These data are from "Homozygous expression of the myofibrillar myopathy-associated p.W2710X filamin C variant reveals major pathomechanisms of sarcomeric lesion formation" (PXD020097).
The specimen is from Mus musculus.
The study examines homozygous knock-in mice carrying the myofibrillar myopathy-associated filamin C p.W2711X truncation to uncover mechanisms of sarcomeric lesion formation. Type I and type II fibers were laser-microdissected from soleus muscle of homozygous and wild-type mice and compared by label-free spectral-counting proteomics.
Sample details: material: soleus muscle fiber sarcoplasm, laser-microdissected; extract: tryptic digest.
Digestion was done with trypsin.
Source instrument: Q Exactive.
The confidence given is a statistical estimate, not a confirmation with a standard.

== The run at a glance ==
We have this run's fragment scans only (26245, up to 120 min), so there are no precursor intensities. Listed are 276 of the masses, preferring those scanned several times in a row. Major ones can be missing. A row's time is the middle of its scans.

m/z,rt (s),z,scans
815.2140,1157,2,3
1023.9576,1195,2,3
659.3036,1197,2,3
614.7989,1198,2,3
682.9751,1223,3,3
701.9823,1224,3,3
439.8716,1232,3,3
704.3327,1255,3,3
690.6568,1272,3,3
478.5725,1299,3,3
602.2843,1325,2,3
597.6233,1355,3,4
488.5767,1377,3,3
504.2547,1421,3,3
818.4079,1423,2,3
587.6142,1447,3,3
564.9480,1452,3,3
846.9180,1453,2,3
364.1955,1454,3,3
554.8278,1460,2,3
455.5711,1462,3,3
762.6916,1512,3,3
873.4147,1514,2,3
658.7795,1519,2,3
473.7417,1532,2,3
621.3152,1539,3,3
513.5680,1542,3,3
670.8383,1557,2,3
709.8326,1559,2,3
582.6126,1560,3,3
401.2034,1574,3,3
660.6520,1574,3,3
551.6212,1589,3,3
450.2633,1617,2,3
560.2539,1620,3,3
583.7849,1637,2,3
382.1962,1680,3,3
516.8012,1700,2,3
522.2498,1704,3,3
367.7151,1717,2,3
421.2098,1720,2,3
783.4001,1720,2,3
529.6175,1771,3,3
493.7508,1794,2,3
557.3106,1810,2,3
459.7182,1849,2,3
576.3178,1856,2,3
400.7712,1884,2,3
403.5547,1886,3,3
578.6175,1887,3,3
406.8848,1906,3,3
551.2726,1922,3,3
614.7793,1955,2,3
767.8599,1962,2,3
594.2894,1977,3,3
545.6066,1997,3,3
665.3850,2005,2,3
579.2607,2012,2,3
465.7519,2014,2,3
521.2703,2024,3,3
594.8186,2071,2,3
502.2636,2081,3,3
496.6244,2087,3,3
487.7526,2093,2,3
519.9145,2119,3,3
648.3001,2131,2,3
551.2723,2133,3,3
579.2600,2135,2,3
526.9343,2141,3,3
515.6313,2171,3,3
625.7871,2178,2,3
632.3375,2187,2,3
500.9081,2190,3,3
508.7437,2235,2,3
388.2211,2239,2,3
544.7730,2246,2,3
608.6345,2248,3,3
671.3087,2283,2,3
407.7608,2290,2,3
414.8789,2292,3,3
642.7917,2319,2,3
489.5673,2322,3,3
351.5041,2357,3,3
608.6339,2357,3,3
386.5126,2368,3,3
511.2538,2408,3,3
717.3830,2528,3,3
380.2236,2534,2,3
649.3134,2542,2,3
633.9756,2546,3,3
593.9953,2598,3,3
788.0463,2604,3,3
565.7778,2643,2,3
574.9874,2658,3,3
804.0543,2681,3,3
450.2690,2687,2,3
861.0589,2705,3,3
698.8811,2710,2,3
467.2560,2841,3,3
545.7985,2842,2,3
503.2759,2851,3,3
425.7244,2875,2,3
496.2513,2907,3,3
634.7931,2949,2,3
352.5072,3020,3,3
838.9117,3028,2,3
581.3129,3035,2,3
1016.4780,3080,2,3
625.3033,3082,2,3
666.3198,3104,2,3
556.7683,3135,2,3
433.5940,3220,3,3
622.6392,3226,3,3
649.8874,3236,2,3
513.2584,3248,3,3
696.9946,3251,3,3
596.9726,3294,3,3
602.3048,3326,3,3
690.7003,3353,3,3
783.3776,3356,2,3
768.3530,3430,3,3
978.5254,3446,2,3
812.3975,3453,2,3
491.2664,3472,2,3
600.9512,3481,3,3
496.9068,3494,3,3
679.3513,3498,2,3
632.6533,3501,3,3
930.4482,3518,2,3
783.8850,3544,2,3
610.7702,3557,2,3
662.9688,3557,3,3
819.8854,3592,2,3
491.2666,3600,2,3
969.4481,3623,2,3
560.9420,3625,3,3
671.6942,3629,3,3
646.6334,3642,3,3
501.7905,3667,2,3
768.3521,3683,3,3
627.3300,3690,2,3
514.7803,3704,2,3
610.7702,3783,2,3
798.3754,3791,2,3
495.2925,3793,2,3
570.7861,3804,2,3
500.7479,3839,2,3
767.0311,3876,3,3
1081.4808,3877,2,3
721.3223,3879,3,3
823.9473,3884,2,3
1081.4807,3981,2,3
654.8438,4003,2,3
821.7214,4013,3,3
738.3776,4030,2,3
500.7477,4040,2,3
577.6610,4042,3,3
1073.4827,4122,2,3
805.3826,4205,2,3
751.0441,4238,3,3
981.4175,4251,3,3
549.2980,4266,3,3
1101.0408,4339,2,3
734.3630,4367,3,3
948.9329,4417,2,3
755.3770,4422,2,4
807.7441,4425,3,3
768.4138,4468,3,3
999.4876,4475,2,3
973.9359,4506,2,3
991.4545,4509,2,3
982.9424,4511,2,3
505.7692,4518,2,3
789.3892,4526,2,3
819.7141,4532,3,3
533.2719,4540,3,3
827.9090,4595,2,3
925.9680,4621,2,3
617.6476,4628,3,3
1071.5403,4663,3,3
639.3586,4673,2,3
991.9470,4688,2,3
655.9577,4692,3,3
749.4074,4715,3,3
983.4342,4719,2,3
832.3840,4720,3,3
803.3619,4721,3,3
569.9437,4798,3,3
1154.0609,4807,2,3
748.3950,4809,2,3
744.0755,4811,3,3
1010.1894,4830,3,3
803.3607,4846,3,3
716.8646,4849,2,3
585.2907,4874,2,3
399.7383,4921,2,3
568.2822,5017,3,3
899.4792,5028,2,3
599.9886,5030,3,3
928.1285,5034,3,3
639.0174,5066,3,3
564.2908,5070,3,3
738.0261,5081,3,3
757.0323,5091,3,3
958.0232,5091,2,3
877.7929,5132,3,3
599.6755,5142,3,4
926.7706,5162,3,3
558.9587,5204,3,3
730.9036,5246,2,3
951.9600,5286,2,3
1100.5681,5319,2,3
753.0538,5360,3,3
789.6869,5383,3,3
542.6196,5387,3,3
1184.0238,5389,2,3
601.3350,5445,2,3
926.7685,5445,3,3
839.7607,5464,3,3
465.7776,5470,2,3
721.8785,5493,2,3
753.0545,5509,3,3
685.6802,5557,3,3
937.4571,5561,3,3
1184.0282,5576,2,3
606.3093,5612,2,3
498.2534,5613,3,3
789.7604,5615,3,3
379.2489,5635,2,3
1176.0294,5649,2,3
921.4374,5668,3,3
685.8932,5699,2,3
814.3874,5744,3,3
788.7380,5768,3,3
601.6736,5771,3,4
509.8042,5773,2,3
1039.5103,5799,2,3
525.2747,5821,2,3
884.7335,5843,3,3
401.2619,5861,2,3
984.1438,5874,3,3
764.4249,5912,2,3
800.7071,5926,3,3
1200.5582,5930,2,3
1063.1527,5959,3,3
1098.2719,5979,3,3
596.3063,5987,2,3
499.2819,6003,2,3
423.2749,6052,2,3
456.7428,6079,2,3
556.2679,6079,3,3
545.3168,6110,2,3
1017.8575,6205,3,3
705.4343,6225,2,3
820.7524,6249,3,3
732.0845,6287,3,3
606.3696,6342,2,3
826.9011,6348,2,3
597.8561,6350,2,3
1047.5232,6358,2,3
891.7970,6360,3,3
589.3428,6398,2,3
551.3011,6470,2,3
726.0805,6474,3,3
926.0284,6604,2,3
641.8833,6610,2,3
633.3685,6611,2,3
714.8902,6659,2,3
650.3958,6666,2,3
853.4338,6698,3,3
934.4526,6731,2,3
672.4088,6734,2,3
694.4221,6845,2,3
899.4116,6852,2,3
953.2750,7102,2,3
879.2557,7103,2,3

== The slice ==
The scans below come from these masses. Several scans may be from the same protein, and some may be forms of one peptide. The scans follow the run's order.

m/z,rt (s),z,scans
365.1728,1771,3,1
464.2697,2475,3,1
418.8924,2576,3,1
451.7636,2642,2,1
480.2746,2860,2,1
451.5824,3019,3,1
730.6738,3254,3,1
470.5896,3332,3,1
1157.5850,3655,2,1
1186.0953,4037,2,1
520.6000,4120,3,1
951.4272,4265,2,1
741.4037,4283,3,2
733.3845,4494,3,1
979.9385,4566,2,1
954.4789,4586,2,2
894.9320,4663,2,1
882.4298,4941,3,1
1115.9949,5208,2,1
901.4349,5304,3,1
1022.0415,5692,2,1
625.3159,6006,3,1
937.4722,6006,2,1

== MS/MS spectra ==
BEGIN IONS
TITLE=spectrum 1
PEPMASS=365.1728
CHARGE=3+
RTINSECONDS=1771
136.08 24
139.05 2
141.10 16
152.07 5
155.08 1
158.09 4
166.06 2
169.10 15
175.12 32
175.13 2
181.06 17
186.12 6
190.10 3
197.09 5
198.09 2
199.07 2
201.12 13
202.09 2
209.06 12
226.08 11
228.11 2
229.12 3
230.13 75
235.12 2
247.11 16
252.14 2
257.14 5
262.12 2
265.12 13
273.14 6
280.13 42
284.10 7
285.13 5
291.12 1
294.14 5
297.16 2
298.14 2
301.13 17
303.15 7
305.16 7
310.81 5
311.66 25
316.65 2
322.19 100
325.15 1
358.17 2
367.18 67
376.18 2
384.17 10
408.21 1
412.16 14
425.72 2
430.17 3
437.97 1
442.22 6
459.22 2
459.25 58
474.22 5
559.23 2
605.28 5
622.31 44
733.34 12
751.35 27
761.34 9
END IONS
First choice: ENVEYHFR
How sure: 0.99
Protein: Titin (Ttn, A2ASS6)
Ions assigned: 136.08: imm. Y, 158.09: y1-NH3, 175.12: y1, 201.12: internal-VE-CO, 226.08: b2-H2O, 229.12: internal-VE, 230.13: y3 2+, 257.14: internal-HF-CO, 273.14: internal-YH-CO, 285.13: internal-HF, 301.13: internal-YH, 303.15: y4-NH3 2+, 305.16: y2-NH3, 311.66: y4 2+, 322.19: y2, 325.15: b3-H2O, 367.18: y5-H2O 2+, 376.18: y5 2+, 412.16: internal-EYH-H2O, 425.72: y6 2+, 430.17: internal-EYH, 442.22: y3-NH3, 459.25: y3, 474.22: y7-NH3 2+, 605.28: y4-NH3, 622.31: y4, 733.34: y5-H2O, 751.35: y5

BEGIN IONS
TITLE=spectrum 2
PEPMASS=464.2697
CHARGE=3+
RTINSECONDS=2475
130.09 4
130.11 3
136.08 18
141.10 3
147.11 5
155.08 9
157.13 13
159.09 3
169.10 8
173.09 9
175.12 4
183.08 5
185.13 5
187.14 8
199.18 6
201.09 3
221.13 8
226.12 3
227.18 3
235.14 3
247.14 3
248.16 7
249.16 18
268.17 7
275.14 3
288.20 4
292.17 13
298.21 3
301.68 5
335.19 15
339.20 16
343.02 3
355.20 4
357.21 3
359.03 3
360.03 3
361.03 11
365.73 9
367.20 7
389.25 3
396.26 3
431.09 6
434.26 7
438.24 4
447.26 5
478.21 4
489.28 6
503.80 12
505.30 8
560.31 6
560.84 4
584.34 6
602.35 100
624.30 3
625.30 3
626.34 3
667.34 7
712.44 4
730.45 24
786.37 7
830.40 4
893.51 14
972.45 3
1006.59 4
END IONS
First choice: EAAILYKPAVSTK
How sure: 0.99
Protein: Titin (Ttn, A2ASS6)
Ions assigned: 130.09: y1-NH3, 136.08: imm. Y, 141.10: internal-PA-CO, 147.11: y1, 157.13: internal-AI-CO, 169.10: internal-PA, 173.09: a2, 183.08: b2-H2O, 185.13: internal-AI, 199.18: internal-IL-CO, 201.09: b2, 227.18: internal-IL, 248.16: y2, 268.17: internal-PAV, 292.17: internal-YK, 298.21: internal-AIL, 301.68: y6 2+, 335.19: y3, 355.20: internal-PAVS, 357.21: y7-NH3 2+, 365.73: y7 2+, 367.20: b4-H2O, 396.26: internal-KPAV, 434.26: y4, 447.26: y8 2+, 503.80: y9 2+, 505.30: y5, 584.34: y6-H2O, 602.35: y6, 712.44: y7-H2O, 730.45: y7, 893.51: y8, 1006.59: y9

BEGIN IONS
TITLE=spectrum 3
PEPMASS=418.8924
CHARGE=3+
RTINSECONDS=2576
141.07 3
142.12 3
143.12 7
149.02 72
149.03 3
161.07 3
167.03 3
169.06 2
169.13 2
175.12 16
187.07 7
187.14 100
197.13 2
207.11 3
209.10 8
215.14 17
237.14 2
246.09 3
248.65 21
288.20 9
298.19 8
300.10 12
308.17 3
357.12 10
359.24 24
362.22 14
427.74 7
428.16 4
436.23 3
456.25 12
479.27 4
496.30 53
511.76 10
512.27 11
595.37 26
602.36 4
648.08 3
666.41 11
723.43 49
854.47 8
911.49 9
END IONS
First choice: TLEGMGAVHALR
How sure: 0.99
Protein: Titin (Ttn, A2ASS6)
Ions assigned: 169.06: internal-EG-H2O, 175.12: y1, 187.07: internal-EG, 187.14: a2, 197.13: b2-H2O, 209.10: internal-HA, 215.14: b2, 237.14: internal-VH, 246.09: internal-GMG, 248.65: y4 2+, 288.20: y2, 298.19: y5 2+, 308.17: internal-AVH, 359.24: y3, 362.22: y7 2+, 427.74: y8 2+, 456.25: y9 2+, 479.27: y4-NH3, 496.30: y4, 511.76: y10-H2O 2+, 512.27: y10-H2O 2+ iso1, 595.37: y5, 666.41: y6, 723.43: y7, 854.47: y8, 911.49: y9

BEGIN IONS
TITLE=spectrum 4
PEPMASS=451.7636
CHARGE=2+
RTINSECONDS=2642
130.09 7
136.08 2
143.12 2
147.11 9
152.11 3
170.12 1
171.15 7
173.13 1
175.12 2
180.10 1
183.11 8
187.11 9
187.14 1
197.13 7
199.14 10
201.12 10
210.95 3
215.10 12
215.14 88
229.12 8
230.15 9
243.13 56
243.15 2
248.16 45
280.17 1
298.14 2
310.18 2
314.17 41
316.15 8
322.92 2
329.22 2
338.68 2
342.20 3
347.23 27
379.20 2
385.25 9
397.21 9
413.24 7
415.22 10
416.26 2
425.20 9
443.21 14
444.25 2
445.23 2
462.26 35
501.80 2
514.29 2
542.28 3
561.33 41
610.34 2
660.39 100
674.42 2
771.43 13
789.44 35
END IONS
First choice: LEVVDVTK
How sure: 0.99
Protein: Titin (Ttn, A2ASS6)
Ions assigned: 130.09: y1-NH3, 147.11: y1, 171.15: internal-VV-CO, 173.13: internal-VT-CO, 183.11: internal-VT-H2O, 187.11: internal-VD-CO, 199.14: internal-VV, 201.12: internal-VT, 215.10: internal-VD, 215.14: a2, 229.12: internal-EV, 230.15: y2-H2O, 243.13: b2, 248.16: y2, 298.14: internal-DVT-H2O, 314.17: internal-VVD, 316.15: internal-DVT, 329.22: y3-H2O, 342.20: b3, 347.23: y3, 413.24: internal-VVDV, 415.22: internal-VDVT, 443.21: internal-EVVD, 444.25: y4-H2O, 445.23: y4-NH3, 462.26: y4, 561.33: y5, 660.39: y6, 771.43: y7-H2O, 789.44: y7

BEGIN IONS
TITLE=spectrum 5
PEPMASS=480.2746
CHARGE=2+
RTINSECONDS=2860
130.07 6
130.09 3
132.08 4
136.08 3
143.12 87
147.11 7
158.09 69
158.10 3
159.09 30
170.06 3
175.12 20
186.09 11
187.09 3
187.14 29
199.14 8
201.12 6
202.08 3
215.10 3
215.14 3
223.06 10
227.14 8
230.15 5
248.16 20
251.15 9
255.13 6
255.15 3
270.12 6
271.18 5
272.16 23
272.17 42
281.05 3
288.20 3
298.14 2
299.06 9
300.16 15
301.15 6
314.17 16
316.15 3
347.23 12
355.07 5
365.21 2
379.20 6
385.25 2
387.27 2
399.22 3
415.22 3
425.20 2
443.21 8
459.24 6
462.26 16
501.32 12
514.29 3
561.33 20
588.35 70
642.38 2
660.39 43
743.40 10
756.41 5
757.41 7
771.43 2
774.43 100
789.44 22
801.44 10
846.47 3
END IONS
Relative to scan 4, this peptide measures about 57.02 Da heavier. Recurring here: scan 4's y1, y2, y3, y4, y5, y6 and y7. Shifted by that mass: scan 4's b2 to 300.16, b3 to 399.22.
First choice: (cam)-LEVVDVTK
How sure: 0.75
Protein: Titin (Ttn, A2ASS6), if the peptide is right
Ions assigned: 130.09: y1-NH3, 143.12: a1, 147.11: y1, 230.15: y2-H2O, 248.16: y2, 272.16: a2, 298.14: internal-DVT-H2O, 300.16: b2, 314.17: internal-VVD, 316.15: internal-DVT, 347.23: y3, 399.22: b3, 415.22: internal-VDVT, 443.21: internal-EVVD, 462.26: y4, 561.33: y5, 642.38: y6-H2O, 660.39: y6, 771.43: y7-H2O, 789.44: y7

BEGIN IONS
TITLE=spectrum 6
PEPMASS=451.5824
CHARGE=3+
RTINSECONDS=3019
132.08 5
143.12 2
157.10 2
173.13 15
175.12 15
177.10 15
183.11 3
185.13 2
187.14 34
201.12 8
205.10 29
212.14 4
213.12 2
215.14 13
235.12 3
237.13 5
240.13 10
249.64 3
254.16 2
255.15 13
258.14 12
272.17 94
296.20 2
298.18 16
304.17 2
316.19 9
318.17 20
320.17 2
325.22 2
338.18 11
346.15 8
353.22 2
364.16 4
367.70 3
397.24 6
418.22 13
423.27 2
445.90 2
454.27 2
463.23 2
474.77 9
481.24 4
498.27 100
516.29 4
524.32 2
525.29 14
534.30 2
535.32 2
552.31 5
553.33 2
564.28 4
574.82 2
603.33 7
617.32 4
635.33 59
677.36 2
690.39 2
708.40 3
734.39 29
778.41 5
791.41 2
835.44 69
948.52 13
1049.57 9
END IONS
First choice: FGVTITVHPEPR
How sure: 0.99
Protein: Titin (Ttn, A2ASS6)
Ions assigned: 157.10: internal-GV, 173.13: internal-VT-CO, 175.12: y1, 177.10: a2, 183.11: internal-VT-H2O, 187.14: internal-TI-CO, 201.12: internal-VT, 205.10: b2, 215.14: internal-TI, 235.12: internal-HP, 237.13: internal-VH, 240.13: internal-GVT-H2O, 249.64: y4 2+, 254.16: y2-H2O, 255.15: y2-NH3, 258.14: internal-GVT, 272.17: y2, 298.18: internal-TIT-H2O, 304.17: b3, 316.19: internal-TIT, 318.17: y5 2+, 320.17: internal-TVH-H2O, 338.18: internal-TVH, 346.15: internal-HPE-H2O, 364.16: internal-HPE, 367.70: y6 2+, 418.22: y7 2+, 463.23: internal-VHPE, 474.77: y8 2+, 481.24: y4-NH3, 498.27: y4, 516.29: y9-H2O 2+, 525.29: y9 2+, 574.82: y10 2+, 603.33: y11 2+, 617.32: y5-H2O, 635.33: y5, 734.39: y6, 835.44: y7, 948.52: y8, 1049.57: y9

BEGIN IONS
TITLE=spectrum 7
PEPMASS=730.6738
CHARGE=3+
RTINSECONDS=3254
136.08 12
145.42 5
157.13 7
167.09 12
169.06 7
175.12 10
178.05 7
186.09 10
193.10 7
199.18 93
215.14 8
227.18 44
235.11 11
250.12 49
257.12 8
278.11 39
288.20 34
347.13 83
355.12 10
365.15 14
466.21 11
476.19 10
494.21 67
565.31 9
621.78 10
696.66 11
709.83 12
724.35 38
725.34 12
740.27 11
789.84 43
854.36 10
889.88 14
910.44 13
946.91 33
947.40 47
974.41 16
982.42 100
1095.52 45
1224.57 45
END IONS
First choice: LLANAEC(cam)H(cam)EGQSVC(cam)FEIR
How sure: 0.90
Protein: Titin (Ttn, A2ASS6)
Ions assigned: 175.12: y1, 186.09: internal-AN, 199.18: a2, 227.18: b2, 257.12: internal-ANA, 288.20: y2, 355.12: internal-C(cam)H(cam), 494.21: internal-SVC(cam)F, 709.83: y11 2+, 724.35: y5, 789.84: y12 2+, 854.36: y13 2+, 889.88: y14 2+, 910.44: y7, 946.91: y15 2+, 947.40: y15 2+ iso1, 982.42: y16 2+, 1095.52: y9, 1224.57: y10

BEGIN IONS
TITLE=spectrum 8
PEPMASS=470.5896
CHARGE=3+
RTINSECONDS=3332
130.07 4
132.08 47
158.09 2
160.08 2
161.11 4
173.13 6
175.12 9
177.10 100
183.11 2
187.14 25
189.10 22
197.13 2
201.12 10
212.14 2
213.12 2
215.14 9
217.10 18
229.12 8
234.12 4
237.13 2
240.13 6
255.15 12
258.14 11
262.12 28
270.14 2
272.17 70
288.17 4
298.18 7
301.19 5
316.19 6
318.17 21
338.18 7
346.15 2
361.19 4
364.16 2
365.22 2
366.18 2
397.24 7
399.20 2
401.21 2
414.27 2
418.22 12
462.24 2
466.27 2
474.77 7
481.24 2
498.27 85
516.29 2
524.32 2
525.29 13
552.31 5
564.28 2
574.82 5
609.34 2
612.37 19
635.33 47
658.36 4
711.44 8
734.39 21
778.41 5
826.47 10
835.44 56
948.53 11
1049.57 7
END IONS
Relative to scan 6, this peptide measures about 57.02 Da heavier. The peaks in common include that scan's y6, y7, y7 2+, y8, y8 2+, y9, y9 2+ and y10 2+. Moved by the same mass: that scan's b2 to 262.12, b3 to 361.19.
First choice: (cam)-FGVTITVHPEPR
How sure: 0.70
Protein: Titin (Ttn, A2ASS6), if the peptide is right
Ions assigned: 158.09: y1-NH3, 173.13: internal-VT-CO, 175.12: y1, 177.10: a1, 183.11: internal-VT-H2O, 187.14: internal-TI-CO, 197.13: internal-TI-H2O, 201.12: internal-VT, 215.14: internal-TI, 234.12: a2, 237.13: internal-VH, 240.13: internal-GVT-H2O, 255.15: y2-NH3, 258.14: internal-GVT, 262.12: b2, 272.17: y2, 298.18: internal-TIT-H2O, 316.19: internal-TIT, 318.17: y5 2+, 338.18: internal-TVH, 346.15: internal-HPE-H2O, 361.19: b3, 364.16: internal-HPE, 401.21: y3, 418.22: y7 2+, 462.24: b4, 474.77: y8 2+, 481.24: y4-NH3, 498.27: y4, 516.29: y9-H2O 2+, 525.29: y9 2+, 574.82: y10 2+, 635.33: y5, 658.36: b6-H2O, 734.39: y6, 835.44: y7, 948.53: y8, 1049.57: y9

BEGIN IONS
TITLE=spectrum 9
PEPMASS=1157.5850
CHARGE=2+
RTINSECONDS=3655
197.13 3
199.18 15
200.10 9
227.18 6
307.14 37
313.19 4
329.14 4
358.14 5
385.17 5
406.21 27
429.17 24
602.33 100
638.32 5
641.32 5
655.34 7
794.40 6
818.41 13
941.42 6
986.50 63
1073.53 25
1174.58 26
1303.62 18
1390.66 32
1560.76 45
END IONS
First choice: IIAQNDVGLSETSPASEPVVC(cam)K
How sure: 0.99
Protein: Titin (Ttn, A2ASS6)
Ions assigned: 197.13: internal-PV, 199.18: a2, 200.10: internal-AQ, 227.18: b2, 307.14: y2, 313.19: internal-IAQ, 329.14: internal-NDV, 358.14: internal-QND, 385.17: internal-PASE, 406.21: y3, 429.17: internal-AQND, 602.33: y5, 638.32: b6-NH3, 655.34: b6, 794.40: b8-NH3, 818.41: y7, 986.50: y9, 1073.53: y10, 1174.58: y11, 1303.62: y12, 1390.66: y13, 1560.76: y15

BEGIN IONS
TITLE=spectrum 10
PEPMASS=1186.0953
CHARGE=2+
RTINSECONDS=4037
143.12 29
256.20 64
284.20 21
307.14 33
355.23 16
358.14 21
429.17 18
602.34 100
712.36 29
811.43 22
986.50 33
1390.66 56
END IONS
First choice: (cam)-IIAQNDVGLSETSPASEPVVC(cam)K
How sure: 0.40
Protein: Titin (Ttn, A2ASS6), if the peptide is right
Ions assigned: 143.12: a1, 256.20: a2, 284.20: b2, 307.14: y2, 355.23: b3, 358.14: internal-QND, 429.17: internal-AQND, 602.34: y5, 712.36: b6, 811.43: b7, 986.50: y9, 1390.66: y13

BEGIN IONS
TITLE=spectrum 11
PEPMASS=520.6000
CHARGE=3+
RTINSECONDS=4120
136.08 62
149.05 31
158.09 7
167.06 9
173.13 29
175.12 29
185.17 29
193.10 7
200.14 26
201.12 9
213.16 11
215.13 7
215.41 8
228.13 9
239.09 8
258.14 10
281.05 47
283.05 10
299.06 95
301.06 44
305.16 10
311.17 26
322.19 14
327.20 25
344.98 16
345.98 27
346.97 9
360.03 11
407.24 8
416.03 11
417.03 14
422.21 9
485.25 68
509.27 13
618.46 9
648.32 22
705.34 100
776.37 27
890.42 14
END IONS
First choice: IVNLTENAGYYFR
How sure: 0.99
Protein: Titin (Ttn, A2ASS6)
Ions assigned: 136.08: imm. Y, 158.09: y1-NH3, 175.12: y1, 185.17: a2, 200.14: internal-NL-CO, 213.16: b2, 228.13: internal-NL, 305.16: y2-NH3, 322.19: y2, 327.20: b3, 485.25: y3, 648.32: y4, 705.34: y5, 776.37: y6, 890.42: y7

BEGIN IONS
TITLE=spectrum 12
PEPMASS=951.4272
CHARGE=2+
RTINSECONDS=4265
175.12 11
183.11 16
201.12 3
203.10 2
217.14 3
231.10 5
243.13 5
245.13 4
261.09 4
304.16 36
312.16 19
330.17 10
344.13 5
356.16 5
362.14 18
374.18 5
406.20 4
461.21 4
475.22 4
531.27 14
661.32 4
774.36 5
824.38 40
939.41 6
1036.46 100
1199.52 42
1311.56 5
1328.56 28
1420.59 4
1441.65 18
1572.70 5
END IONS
First choice: VTEMLEYPDYELDER
How sure: 0.99
Protein: Titin (Ttn, A2ASS6)
Ions assigned: 175.12: y1, 183.11: b2-H2O, 201.12: b2, 203.10: internal-TE-CO, 217.14: internal-ML-CO, 231.10: internal-TE, 243.13: internal-LE, 245.13: internal-ML, 261.09: internal-EM, 304.16: y2, 312.16: b3-H2O, 330.17: b3, 344.13: internal-TEM-H2O, 356.16: internal-EML-H2O, 362.14: internal-TEM, 374.18: internal-EML, 406.20: internal-LEY, 461.21: b4, 475.22: internal-TEML, 661.32: y5, 824.38: y6, 939.41: y7, 1036.46: y8, 1199.52: y9, 1328.56: y10, 1441.65: y11, 1572.70: y12

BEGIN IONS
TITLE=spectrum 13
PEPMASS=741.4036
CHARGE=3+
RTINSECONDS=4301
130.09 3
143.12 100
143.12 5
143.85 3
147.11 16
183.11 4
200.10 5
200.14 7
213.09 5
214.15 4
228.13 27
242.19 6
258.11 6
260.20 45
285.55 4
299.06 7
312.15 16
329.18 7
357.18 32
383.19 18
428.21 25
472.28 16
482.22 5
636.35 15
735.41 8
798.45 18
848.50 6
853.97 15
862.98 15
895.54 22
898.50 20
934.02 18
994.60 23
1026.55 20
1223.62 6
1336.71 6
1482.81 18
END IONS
First choice: (cam)-LGEAAQLSC(cam)QIVGRPLPDIK
How sure: 0.85
Protein: Titin (Ttn, A2ASS6)
Ions assigned: 130.09: y1-NH3, 143.12: a1, 147.11: y1, 200.10: internal-AQ, 200.14: a2, 213.09: internal-PD, 228.13: b2, 242.19: y2-H2O, 258.11: internal-GEA, 260.20: y2, 329.18: a3, 357.18: b3, 428.21: b4, 472.28: y4, 798.45: y14 2+, 853.97: y15-NH3 2+, 895.54: y8, 994.60: y9, 1026.55: y19 2+, 1482.81: y13

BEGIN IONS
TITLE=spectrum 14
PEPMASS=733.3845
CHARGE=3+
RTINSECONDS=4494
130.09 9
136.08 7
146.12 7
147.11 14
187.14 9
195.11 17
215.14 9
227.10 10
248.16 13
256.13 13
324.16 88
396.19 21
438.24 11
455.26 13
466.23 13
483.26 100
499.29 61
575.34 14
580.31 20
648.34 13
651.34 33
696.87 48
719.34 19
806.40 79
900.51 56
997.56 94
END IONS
First choice: (cam)-TPLNPPEPPSNPPEVLDVTK
How sure: 0.65
Protein: Titin (Ttn, A2ASS6), if the peptide is right
Ions assigned: 130.09: y1-NH3, 147.11: y1, 195.11: internal-PP, 227.10: internal-PE, 248.16: y2, 256.13: b2, 324.16: internal-PPE, 396.19: internal-PPSN, 455.26: a4, 466.23: b4-NH3, 483.26: b4, 499.29: y9 2+, 575.34: y5, 580.31: b5, 648.34: internal-PLNPPE, 651.34: internal-PPEVLD, 696.87: y13 2+, 806.40: b7, 900.51: y8, 997.56: y9

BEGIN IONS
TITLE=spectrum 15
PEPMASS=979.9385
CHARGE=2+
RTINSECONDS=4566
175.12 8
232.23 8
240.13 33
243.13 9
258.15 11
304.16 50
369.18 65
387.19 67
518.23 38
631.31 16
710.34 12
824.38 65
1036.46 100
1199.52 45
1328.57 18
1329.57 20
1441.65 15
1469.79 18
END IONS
Relative to scan 12, this peptide measures about 57.02 Da heavier. Recurring here: that scan's y1, y2, y6, y8, y9, y10 and y11. Moved by the same mass: scan 12's b2 to 258.15, b3 to 387.19, b4 to 518.23.
First choice: (cam)-VTEMLEYPDYELDER
How sure: 0.75
Protein: Titin (Ttn, A2ASS6), if the peptide is right
Ions assigned: 175.12: y1, 240.13: b2-H2O, 243.13: internal-LE, 258.15: b2, 304.16: y2, 369.18: b3-H2O, 387.19: b3, 518.23: b4, 631.31: b5, 824.38: y6, 1036.46: y8, 1199.52: y9, 1328.57: y10, 1329.57: y10 iso1, 1441.65: y11

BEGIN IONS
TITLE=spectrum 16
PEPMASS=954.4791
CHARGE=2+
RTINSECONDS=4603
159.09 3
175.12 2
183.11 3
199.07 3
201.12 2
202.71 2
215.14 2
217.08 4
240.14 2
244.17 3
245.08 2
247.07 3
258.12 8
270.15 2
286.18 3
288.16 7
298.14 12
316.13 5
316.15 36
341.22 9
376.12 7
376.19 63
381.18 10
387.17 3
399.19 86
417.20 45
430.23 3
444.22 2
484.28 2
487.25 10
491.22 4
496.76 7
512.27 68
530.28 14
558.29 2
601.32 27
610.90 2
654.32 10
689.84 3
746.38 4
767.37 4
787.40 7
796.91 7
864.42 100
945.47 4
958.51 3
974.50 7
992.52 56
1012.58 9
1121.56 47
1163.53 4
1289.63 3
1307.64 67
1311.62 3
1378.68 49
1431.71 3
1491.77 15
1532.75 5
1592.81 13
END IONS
First choice: (fo)-STVTLAWEKPLYDGGSR
How sure: 0.80
Protein: Titin (Ttn, A2ASS6), if the peptide is right
Ions assigned: 159.09: imm. W, 175.12: y1, 183.11: internal-TV-H2O, 199.07: b2-H2O, 201.12: internal-TV, 215.14: internal-TL, 217.08: b2, 258.12: internal-AW, 286.18: internal-TLA, 288.16: a3, 298.14: b3-H2O, 316.13: internal-WE, 316.15: b3, 376.19: y4, 387.17: internal-AWE, 399.19: b4-H2O, 417.20: b4, 444.22: internal-WEK, 491.22: y5, 496.76: y9 2+, 512.27: b5-H2O, 530.28: b5, 601.32: b6, 654.32: y11 2+, 689.84: y12 2+, 746.38: y13 2+, 767.37: y7, 787.40: b7, 796.91: y14 2+, 864.42: y8, 945.47: parent-H2O 2+, 974.50: y9-H2O, 992.52: y9, 1121.56: y10, 1289.63: y11-H2O, 1307.64: y11, 1378.68: y12, 1491.77: y13, 1592.81: y14

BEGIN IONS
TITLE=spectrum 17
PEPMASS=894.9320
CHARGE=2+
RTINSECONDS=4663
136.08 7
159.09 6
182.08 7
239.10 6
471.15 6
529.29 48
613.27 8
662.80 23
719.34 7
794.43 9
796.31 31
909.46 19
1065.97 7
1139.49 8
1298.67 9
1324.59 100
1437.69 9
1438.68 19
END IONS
First choice: VSWRPPADDGGADILGY
How sure: 0.90
Protein: Titin (Ttn, A2ASS6)
Ions assigned: 136.08: imm. Y, 159.09: imm. W, 182.08: y1, 239.10: y2, 529.29: b4, 662.80: b13 2+, 719.34: b14 2+, 794.43: b7, 909.46: b8, 1324.59: b13, 1437.69: b14

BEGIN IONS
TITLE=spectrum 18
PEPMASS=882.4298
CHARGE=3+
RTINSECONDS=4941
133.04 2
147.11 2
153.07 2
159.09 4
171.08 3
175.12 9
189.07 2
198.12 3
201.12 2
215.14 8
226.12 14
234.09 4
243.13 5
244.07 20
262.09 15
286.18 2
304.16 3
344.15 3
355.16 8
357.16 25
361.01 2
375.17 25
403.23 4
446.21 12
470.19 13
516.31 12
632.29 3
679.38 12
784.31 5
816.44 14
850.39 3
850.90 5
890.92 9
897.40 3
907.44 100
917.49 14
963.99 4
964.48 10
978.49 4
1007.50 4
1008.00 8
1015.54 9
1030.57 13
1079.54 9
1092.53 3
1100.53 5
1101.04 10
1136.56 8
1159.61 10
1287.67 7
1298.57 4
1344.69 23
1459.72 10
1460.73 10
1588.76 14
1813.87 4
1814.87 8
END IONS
First choice: C(cam)TLAWSLPQEDGGAEITHYIVER
How sure: 0.99
Protein: Titin (Ttn, A2ASS6)
Ions assigned: 133.04: a1, 159.09: imm. W, 175.12: y1, 198.12: internal-PQ-CO, 201.12: internal-SL, 215.14: internal-TL, 226.12: internal-PQ, 234.09: a2, 243.13: internal-EI, 244.07: b2-H2O, 262.09: b2, 286.18: internal-TLA, 304.16: y2, 355.16: internal-PQE, 357.16: b3-H2O, 375.17: b3, 403.23: y3, 446.21: b4, 470.19: internal-PQED, 516.31: y4, 632.29: b5, 679.38: y5, 816.44: y6, 850.39: y15-NH3 2+, 907.44: y16 2+, 917.49: y7, 963.99: y17 2+, 964.48: y17 2+ iso1, 1007.50: y18 2+, 1008.00: y18 2+ iso1, 1030.57: y8, 1100.53: y19 2+, 1101.04: y19 2+ iso1, 1159.61: y9, 1287.67: y11, 1344.69: y12, 1459.72: y13, 1460.73: y13 iso1, 1588.76: y14, 1813.87: y16, 1814.87: y16 iso1

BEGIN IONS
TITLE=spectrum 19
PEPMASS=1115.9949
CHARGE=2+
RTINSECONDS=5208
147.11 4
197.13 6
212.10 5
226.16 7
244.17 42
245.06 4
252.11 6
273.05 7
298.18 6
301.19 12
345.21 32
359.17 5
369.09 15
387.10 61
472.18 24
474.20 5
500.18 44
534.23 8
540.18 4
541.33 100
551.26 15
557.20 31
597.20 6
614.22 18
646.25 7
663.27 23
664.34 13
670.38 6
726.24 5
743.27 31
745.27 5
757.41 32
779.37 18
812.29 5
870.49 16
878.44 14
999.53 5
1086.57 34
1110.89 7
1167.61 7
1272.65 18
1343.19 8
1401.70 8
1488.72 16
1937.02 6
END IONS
First choice: C(pyrocam)ENLGGESEWSEISEPVTPK
How sure: 0.75
Protein: Titin (Ttn, A2ASS6), if the peptide is right
Ions assigned: 147.11: y1, 197.13: internal-PV, 226.16: y2-H2O, 244.17: y2, 245.06: a2, 273.05: b2, 298.18: internal-PVT, 345.21: y3, 369.09: b3-H2O, 387.10: b3, 472.18: a4, 500.18: b4, 540.18: b5-NH3, 541.33: y5, 557.20: b5, 597.20: b6-NH3, 614.22: b6, 670.38: y6, 726.24: b7-NH3, 743.27: b7, 757.41: y7, 812.29: b8-H2O, 870.49: y8, 999.53: y9, 1086.57: y10, 1272.65: y11, 1401.70: y12, 1488.72: y13

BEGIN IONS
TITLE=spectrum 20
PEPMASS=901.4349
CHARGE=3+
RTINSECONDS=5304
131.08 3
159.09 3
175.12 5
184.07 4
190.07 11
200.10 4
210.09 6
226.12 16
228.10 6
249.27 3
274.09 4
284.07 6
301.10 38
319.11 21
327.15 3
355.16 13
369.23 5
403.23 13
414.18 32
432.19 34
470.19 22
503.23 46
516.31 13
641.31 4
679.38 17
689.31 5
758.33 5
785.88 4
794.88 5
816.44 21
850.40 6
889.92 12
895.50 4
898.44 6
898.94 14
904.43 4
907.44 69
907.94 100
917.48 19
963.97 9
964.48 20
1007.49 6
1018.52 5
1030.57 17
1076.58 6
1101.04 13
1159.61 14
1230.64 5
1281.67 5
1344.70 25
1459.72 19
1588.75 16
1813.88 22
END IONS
Relative to scan 18, the neutral mass is about 57.02 Da heavier. Shared peaks include scan 18's y9, y12, y13, y14, y16, y16 2+, y17 2+ and y18 2+. Moved by the same mass: scan 18's b2 to 319.11, b3 to 432.19, b4 to 503.23, b5 to 689.31.
First choice: (cam)-C(cam)TLAWSLPQEDGGAEITHYIVER
How sure: 0.75
Protein: Titin (Ttn, A2ASS6), if the peptide is right
Ions assigned: 159.09: imm. W, 175.12: y1, 190.07: a1, 226.12: internal-PQ, 301.10: b2-H2O, 319.11: b2, 355.16: internal-PQE, 403.23: y3, 414.18: b3-H2O, 432.19: b3, 470.19: internal-PQED, 503.23: b4, 516.31: y4, 679.38: y5, 689.31: b5, 758.33: b6-H2O, 785.88: y14-H2O 2+, 794.88: y14 2+, 816.44: y6, 850.40: y15-NH3 2+, 898.44: y16-H2O 2+, 907.44: y16 2+, 907.94: y16 2+ iso1, 917.48: y7, 963.97: y17 2+, 964.48: y17 2+ iso1, 1007.49: y18 2+, 1030.57: y8, 1159.61: y9, 1230.64: y10, 1344.70: y12, 1459.72: y13, 1588.75: y14, 1813.88: y16

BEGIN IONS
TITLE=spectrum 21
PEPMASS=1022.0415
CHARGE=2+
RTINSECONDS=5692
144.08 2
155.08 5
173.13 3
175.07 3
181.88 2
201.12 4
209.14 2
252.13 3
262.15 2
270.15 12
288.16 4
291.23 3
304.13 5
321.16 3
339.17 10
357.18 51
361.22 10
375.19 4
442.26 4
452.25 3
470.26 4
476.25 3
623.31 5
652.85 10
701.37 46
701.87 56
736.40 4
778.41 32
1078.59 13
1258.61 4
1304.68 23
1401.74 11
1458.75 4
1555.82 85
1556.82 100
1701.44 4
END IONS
First choice: SSISIPGPPETLQIFDVSR
How sure: 0.99
Protein: Titin (Ttn, A2ASS6)
Ions assigned: 155.08: internal-PG, 173.13: internal-SI-CO, 175.07: b2, 201.12: internal-SI, 252.13: internal-PGP, 262.15: y2, 270.15: b3-H2O, 288.16: b3, 357.18: b4-H2O, 361.22: y3, 375.19: b4, 470.26: b5-H2O, 476.25: y4, 623.31: y5, 652.85: y11 2+, 701.37: y12 2+, 701.87: y12 2+ iso1, 736.40: y6, 778.41: y14 2+, 1078.59: y9, 1304.68: y11, 1401.74: y12, 1458.75: y13, 1555.82: y14, 1556.82: y14 iso1

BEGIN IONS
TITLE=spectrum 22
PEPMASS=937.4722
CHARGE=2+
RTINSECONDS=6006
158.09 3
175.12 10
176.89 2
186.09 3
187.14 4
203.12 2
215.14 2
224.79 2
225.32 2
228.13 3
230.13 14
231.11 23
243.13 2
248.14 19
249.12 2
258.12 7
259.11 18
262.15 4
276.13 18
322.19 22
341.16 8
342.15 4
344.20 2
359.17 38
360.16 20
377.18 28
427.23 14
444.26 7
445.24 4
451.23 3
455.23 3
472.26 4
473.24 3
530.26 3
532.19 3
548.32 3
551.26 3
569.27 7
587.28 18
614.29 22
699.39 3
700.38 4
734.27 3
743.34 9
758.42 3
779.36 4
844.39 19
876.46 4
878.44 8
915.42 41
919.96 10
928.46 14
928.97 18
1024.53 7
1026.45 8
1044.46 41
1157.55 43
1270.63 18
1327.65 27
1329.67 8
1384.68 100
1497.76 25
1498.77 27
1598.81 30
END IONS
First choice: QFTIGGLLEATEYEFR
How sure: 0.99
Protein: Titin (Ttn, A2ASS6)
Ions assigned: 158.09: y1-NH3, 175.12: y1, 187.14: internal-TI-CO, 215.14: internal-TI, 228.13: internal-IGG, 231.11: internal-FT-H2O, 243.13: internal-LE, 248.14: a2, 249.12: internal-FT, 258.12: b2-H2O, 259.11: b2-NH3, 276.13: b2, 322.19: y2, 359.17: b3-H2O, 360.16: b3-NH3, 377.18: b3, 451.23: y3, 472.26: b4-H2O, 473.24: b4-NH3, 530.26: b5-NH3, 587.28: b6-NH3, 614.29: y4, 699.39: b7-H2O, 743.34: y5, 844.39: y6, 915.42: y7, 928.46: parent-H2O 2+, 928.97: parent-NH3 2+, 1026.45: y8-H2O, 1044.46: y8, 1157.55: y9, 1270.63: y10, 1327.65: y11, 1384.68: y12, 1497.76: y13, 1498.77: y13 iso1, 1598.81: y14

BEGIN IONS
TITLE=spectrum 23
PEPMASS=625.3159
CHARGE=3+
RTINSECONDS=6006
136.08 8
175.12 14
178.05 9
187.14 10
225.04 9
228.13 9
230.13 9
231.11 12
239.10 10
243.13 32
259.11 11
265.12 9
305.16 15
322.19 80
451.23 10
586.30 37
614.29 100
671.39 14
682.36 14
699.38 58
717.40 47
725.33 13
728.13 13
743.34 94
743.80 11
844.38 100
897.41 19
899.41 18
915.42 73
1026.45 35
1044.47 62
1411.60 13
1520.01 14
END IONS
Same neutral mass as scan 22, at another charge and at about the same time. The peaks in common include scan 22's y1, y2, y3, y4, y5, y6, y7 and y8.
First choice: QFTIGGLLEATEYEFR
How sure: 0.99
Protein: Titin (Ttn, A2ASS6)
Ions assigned: 136.08: imm. Y, 175.12: y1, 228.13: internal-IGG, 243.13: internal-LE, 259.11: b2-NH3, 305.16: y2-NH3, 322.19: y2, 451.23: y3, 586.30: b6-H2O, 614.29: y4, 699.38: b7-H2O, 717.40: b7, 725.33: y5-H2O, 743.34: y5, 844.38: y6, 897.41: y7-H2O, 915.42: y7, 1026.45: y8-H2O, 1044.47: y8

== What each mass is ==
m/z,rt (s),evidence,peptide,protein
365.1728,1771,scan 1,ENVEYHFR,Ttn
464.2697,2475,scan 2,EAAILYKPAVSTK,Ttn
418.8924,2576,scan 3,TLEGMGAVHALR,Ttn
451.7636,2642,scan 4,LEVVDVTK,Ttn
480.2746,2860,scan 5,(cam)-LEVVDVTK (uncertain),"Ttn, if the peptide is right"
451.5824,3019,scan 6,FGVTITVHPEPR,Ttn
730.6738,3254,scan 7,LLANAEC(cam)H(cam)EGQSVC(cam)FEIR,Ttn
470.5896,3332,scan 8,(cam)-FGVTITVHPEPR (uncertain),"Ttn, if the peptide is right"
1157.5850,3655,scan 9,IIAQNDVGLSETSPASEPVVC(cam)K,Ttn
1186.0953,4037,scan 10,(cam)-IIAQNDVGLSETSPASEPVVC(cam)K (only a guess),"Ttn, if the peptide is right"
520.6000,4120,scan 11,IVNLTENAGYYFR,Ttn
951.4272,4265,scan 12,VTEMLEYPDYELDER,Ttn
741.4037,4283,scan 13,(cam)-LGEAAQLSC(cam)QIVGRPLPDIK,Ttn
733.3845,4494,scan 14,(cam)-TPLNPPEPPSNPPEVLDVTK (uncertain),"Ttn, if the peptide is right"
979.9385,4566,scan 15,(cam)-VTEMLEYPDYELDER (uncertain),"Ttn, if the peptide is right"
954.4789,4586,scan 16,(fo)-STVTLAWEKPLYDGGSR (uncertain),"Ttn, if the peptide is right"
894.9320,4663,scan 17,VSWRPPADDGGADILGY,Ttn
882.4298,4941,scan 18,C(cam)TLAWSLPQEDGGAEITHYIVER,Ttn
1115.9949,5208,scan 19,C(pyrocam)ENLGGESEWSEISEPVTPK (uncertain),"Ttn, if the peptide is right"
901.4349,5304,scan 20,(cam)-C(cam)TLAWSLPQEDGGAEITHYIVER (uncertain),"Ttn, if the peptide is right"
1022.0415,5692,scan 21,SSISIPGPPETLQIFDVSR,Ttn
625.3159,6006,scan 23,QFTIGGLLEATEYEFR,Ttn
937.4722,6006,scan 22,QFTIGGLLEATEYEFR,Ttn

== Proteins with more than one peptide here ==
- Scans 1, 2, 3, 4, 6, 7, 9, 11, 12, 13, 17, 18, 21, 22 and 23: 14 peptides of Titin (Ttn, A2ASS6). These scans cover residues 30946-30968, 31430-31437, 31716-31734, 31916-31930, 32036-32052, 32083-32090, 32193-32214, 32278-32293, 32335-32354, 32574-32586, 32819-32830, 33497-33508, 33588-33605 and 33725-33737 of its 35213 residues. Scans 5, 8, 10, 14, 15, 16, 19 and 20 may belong here too.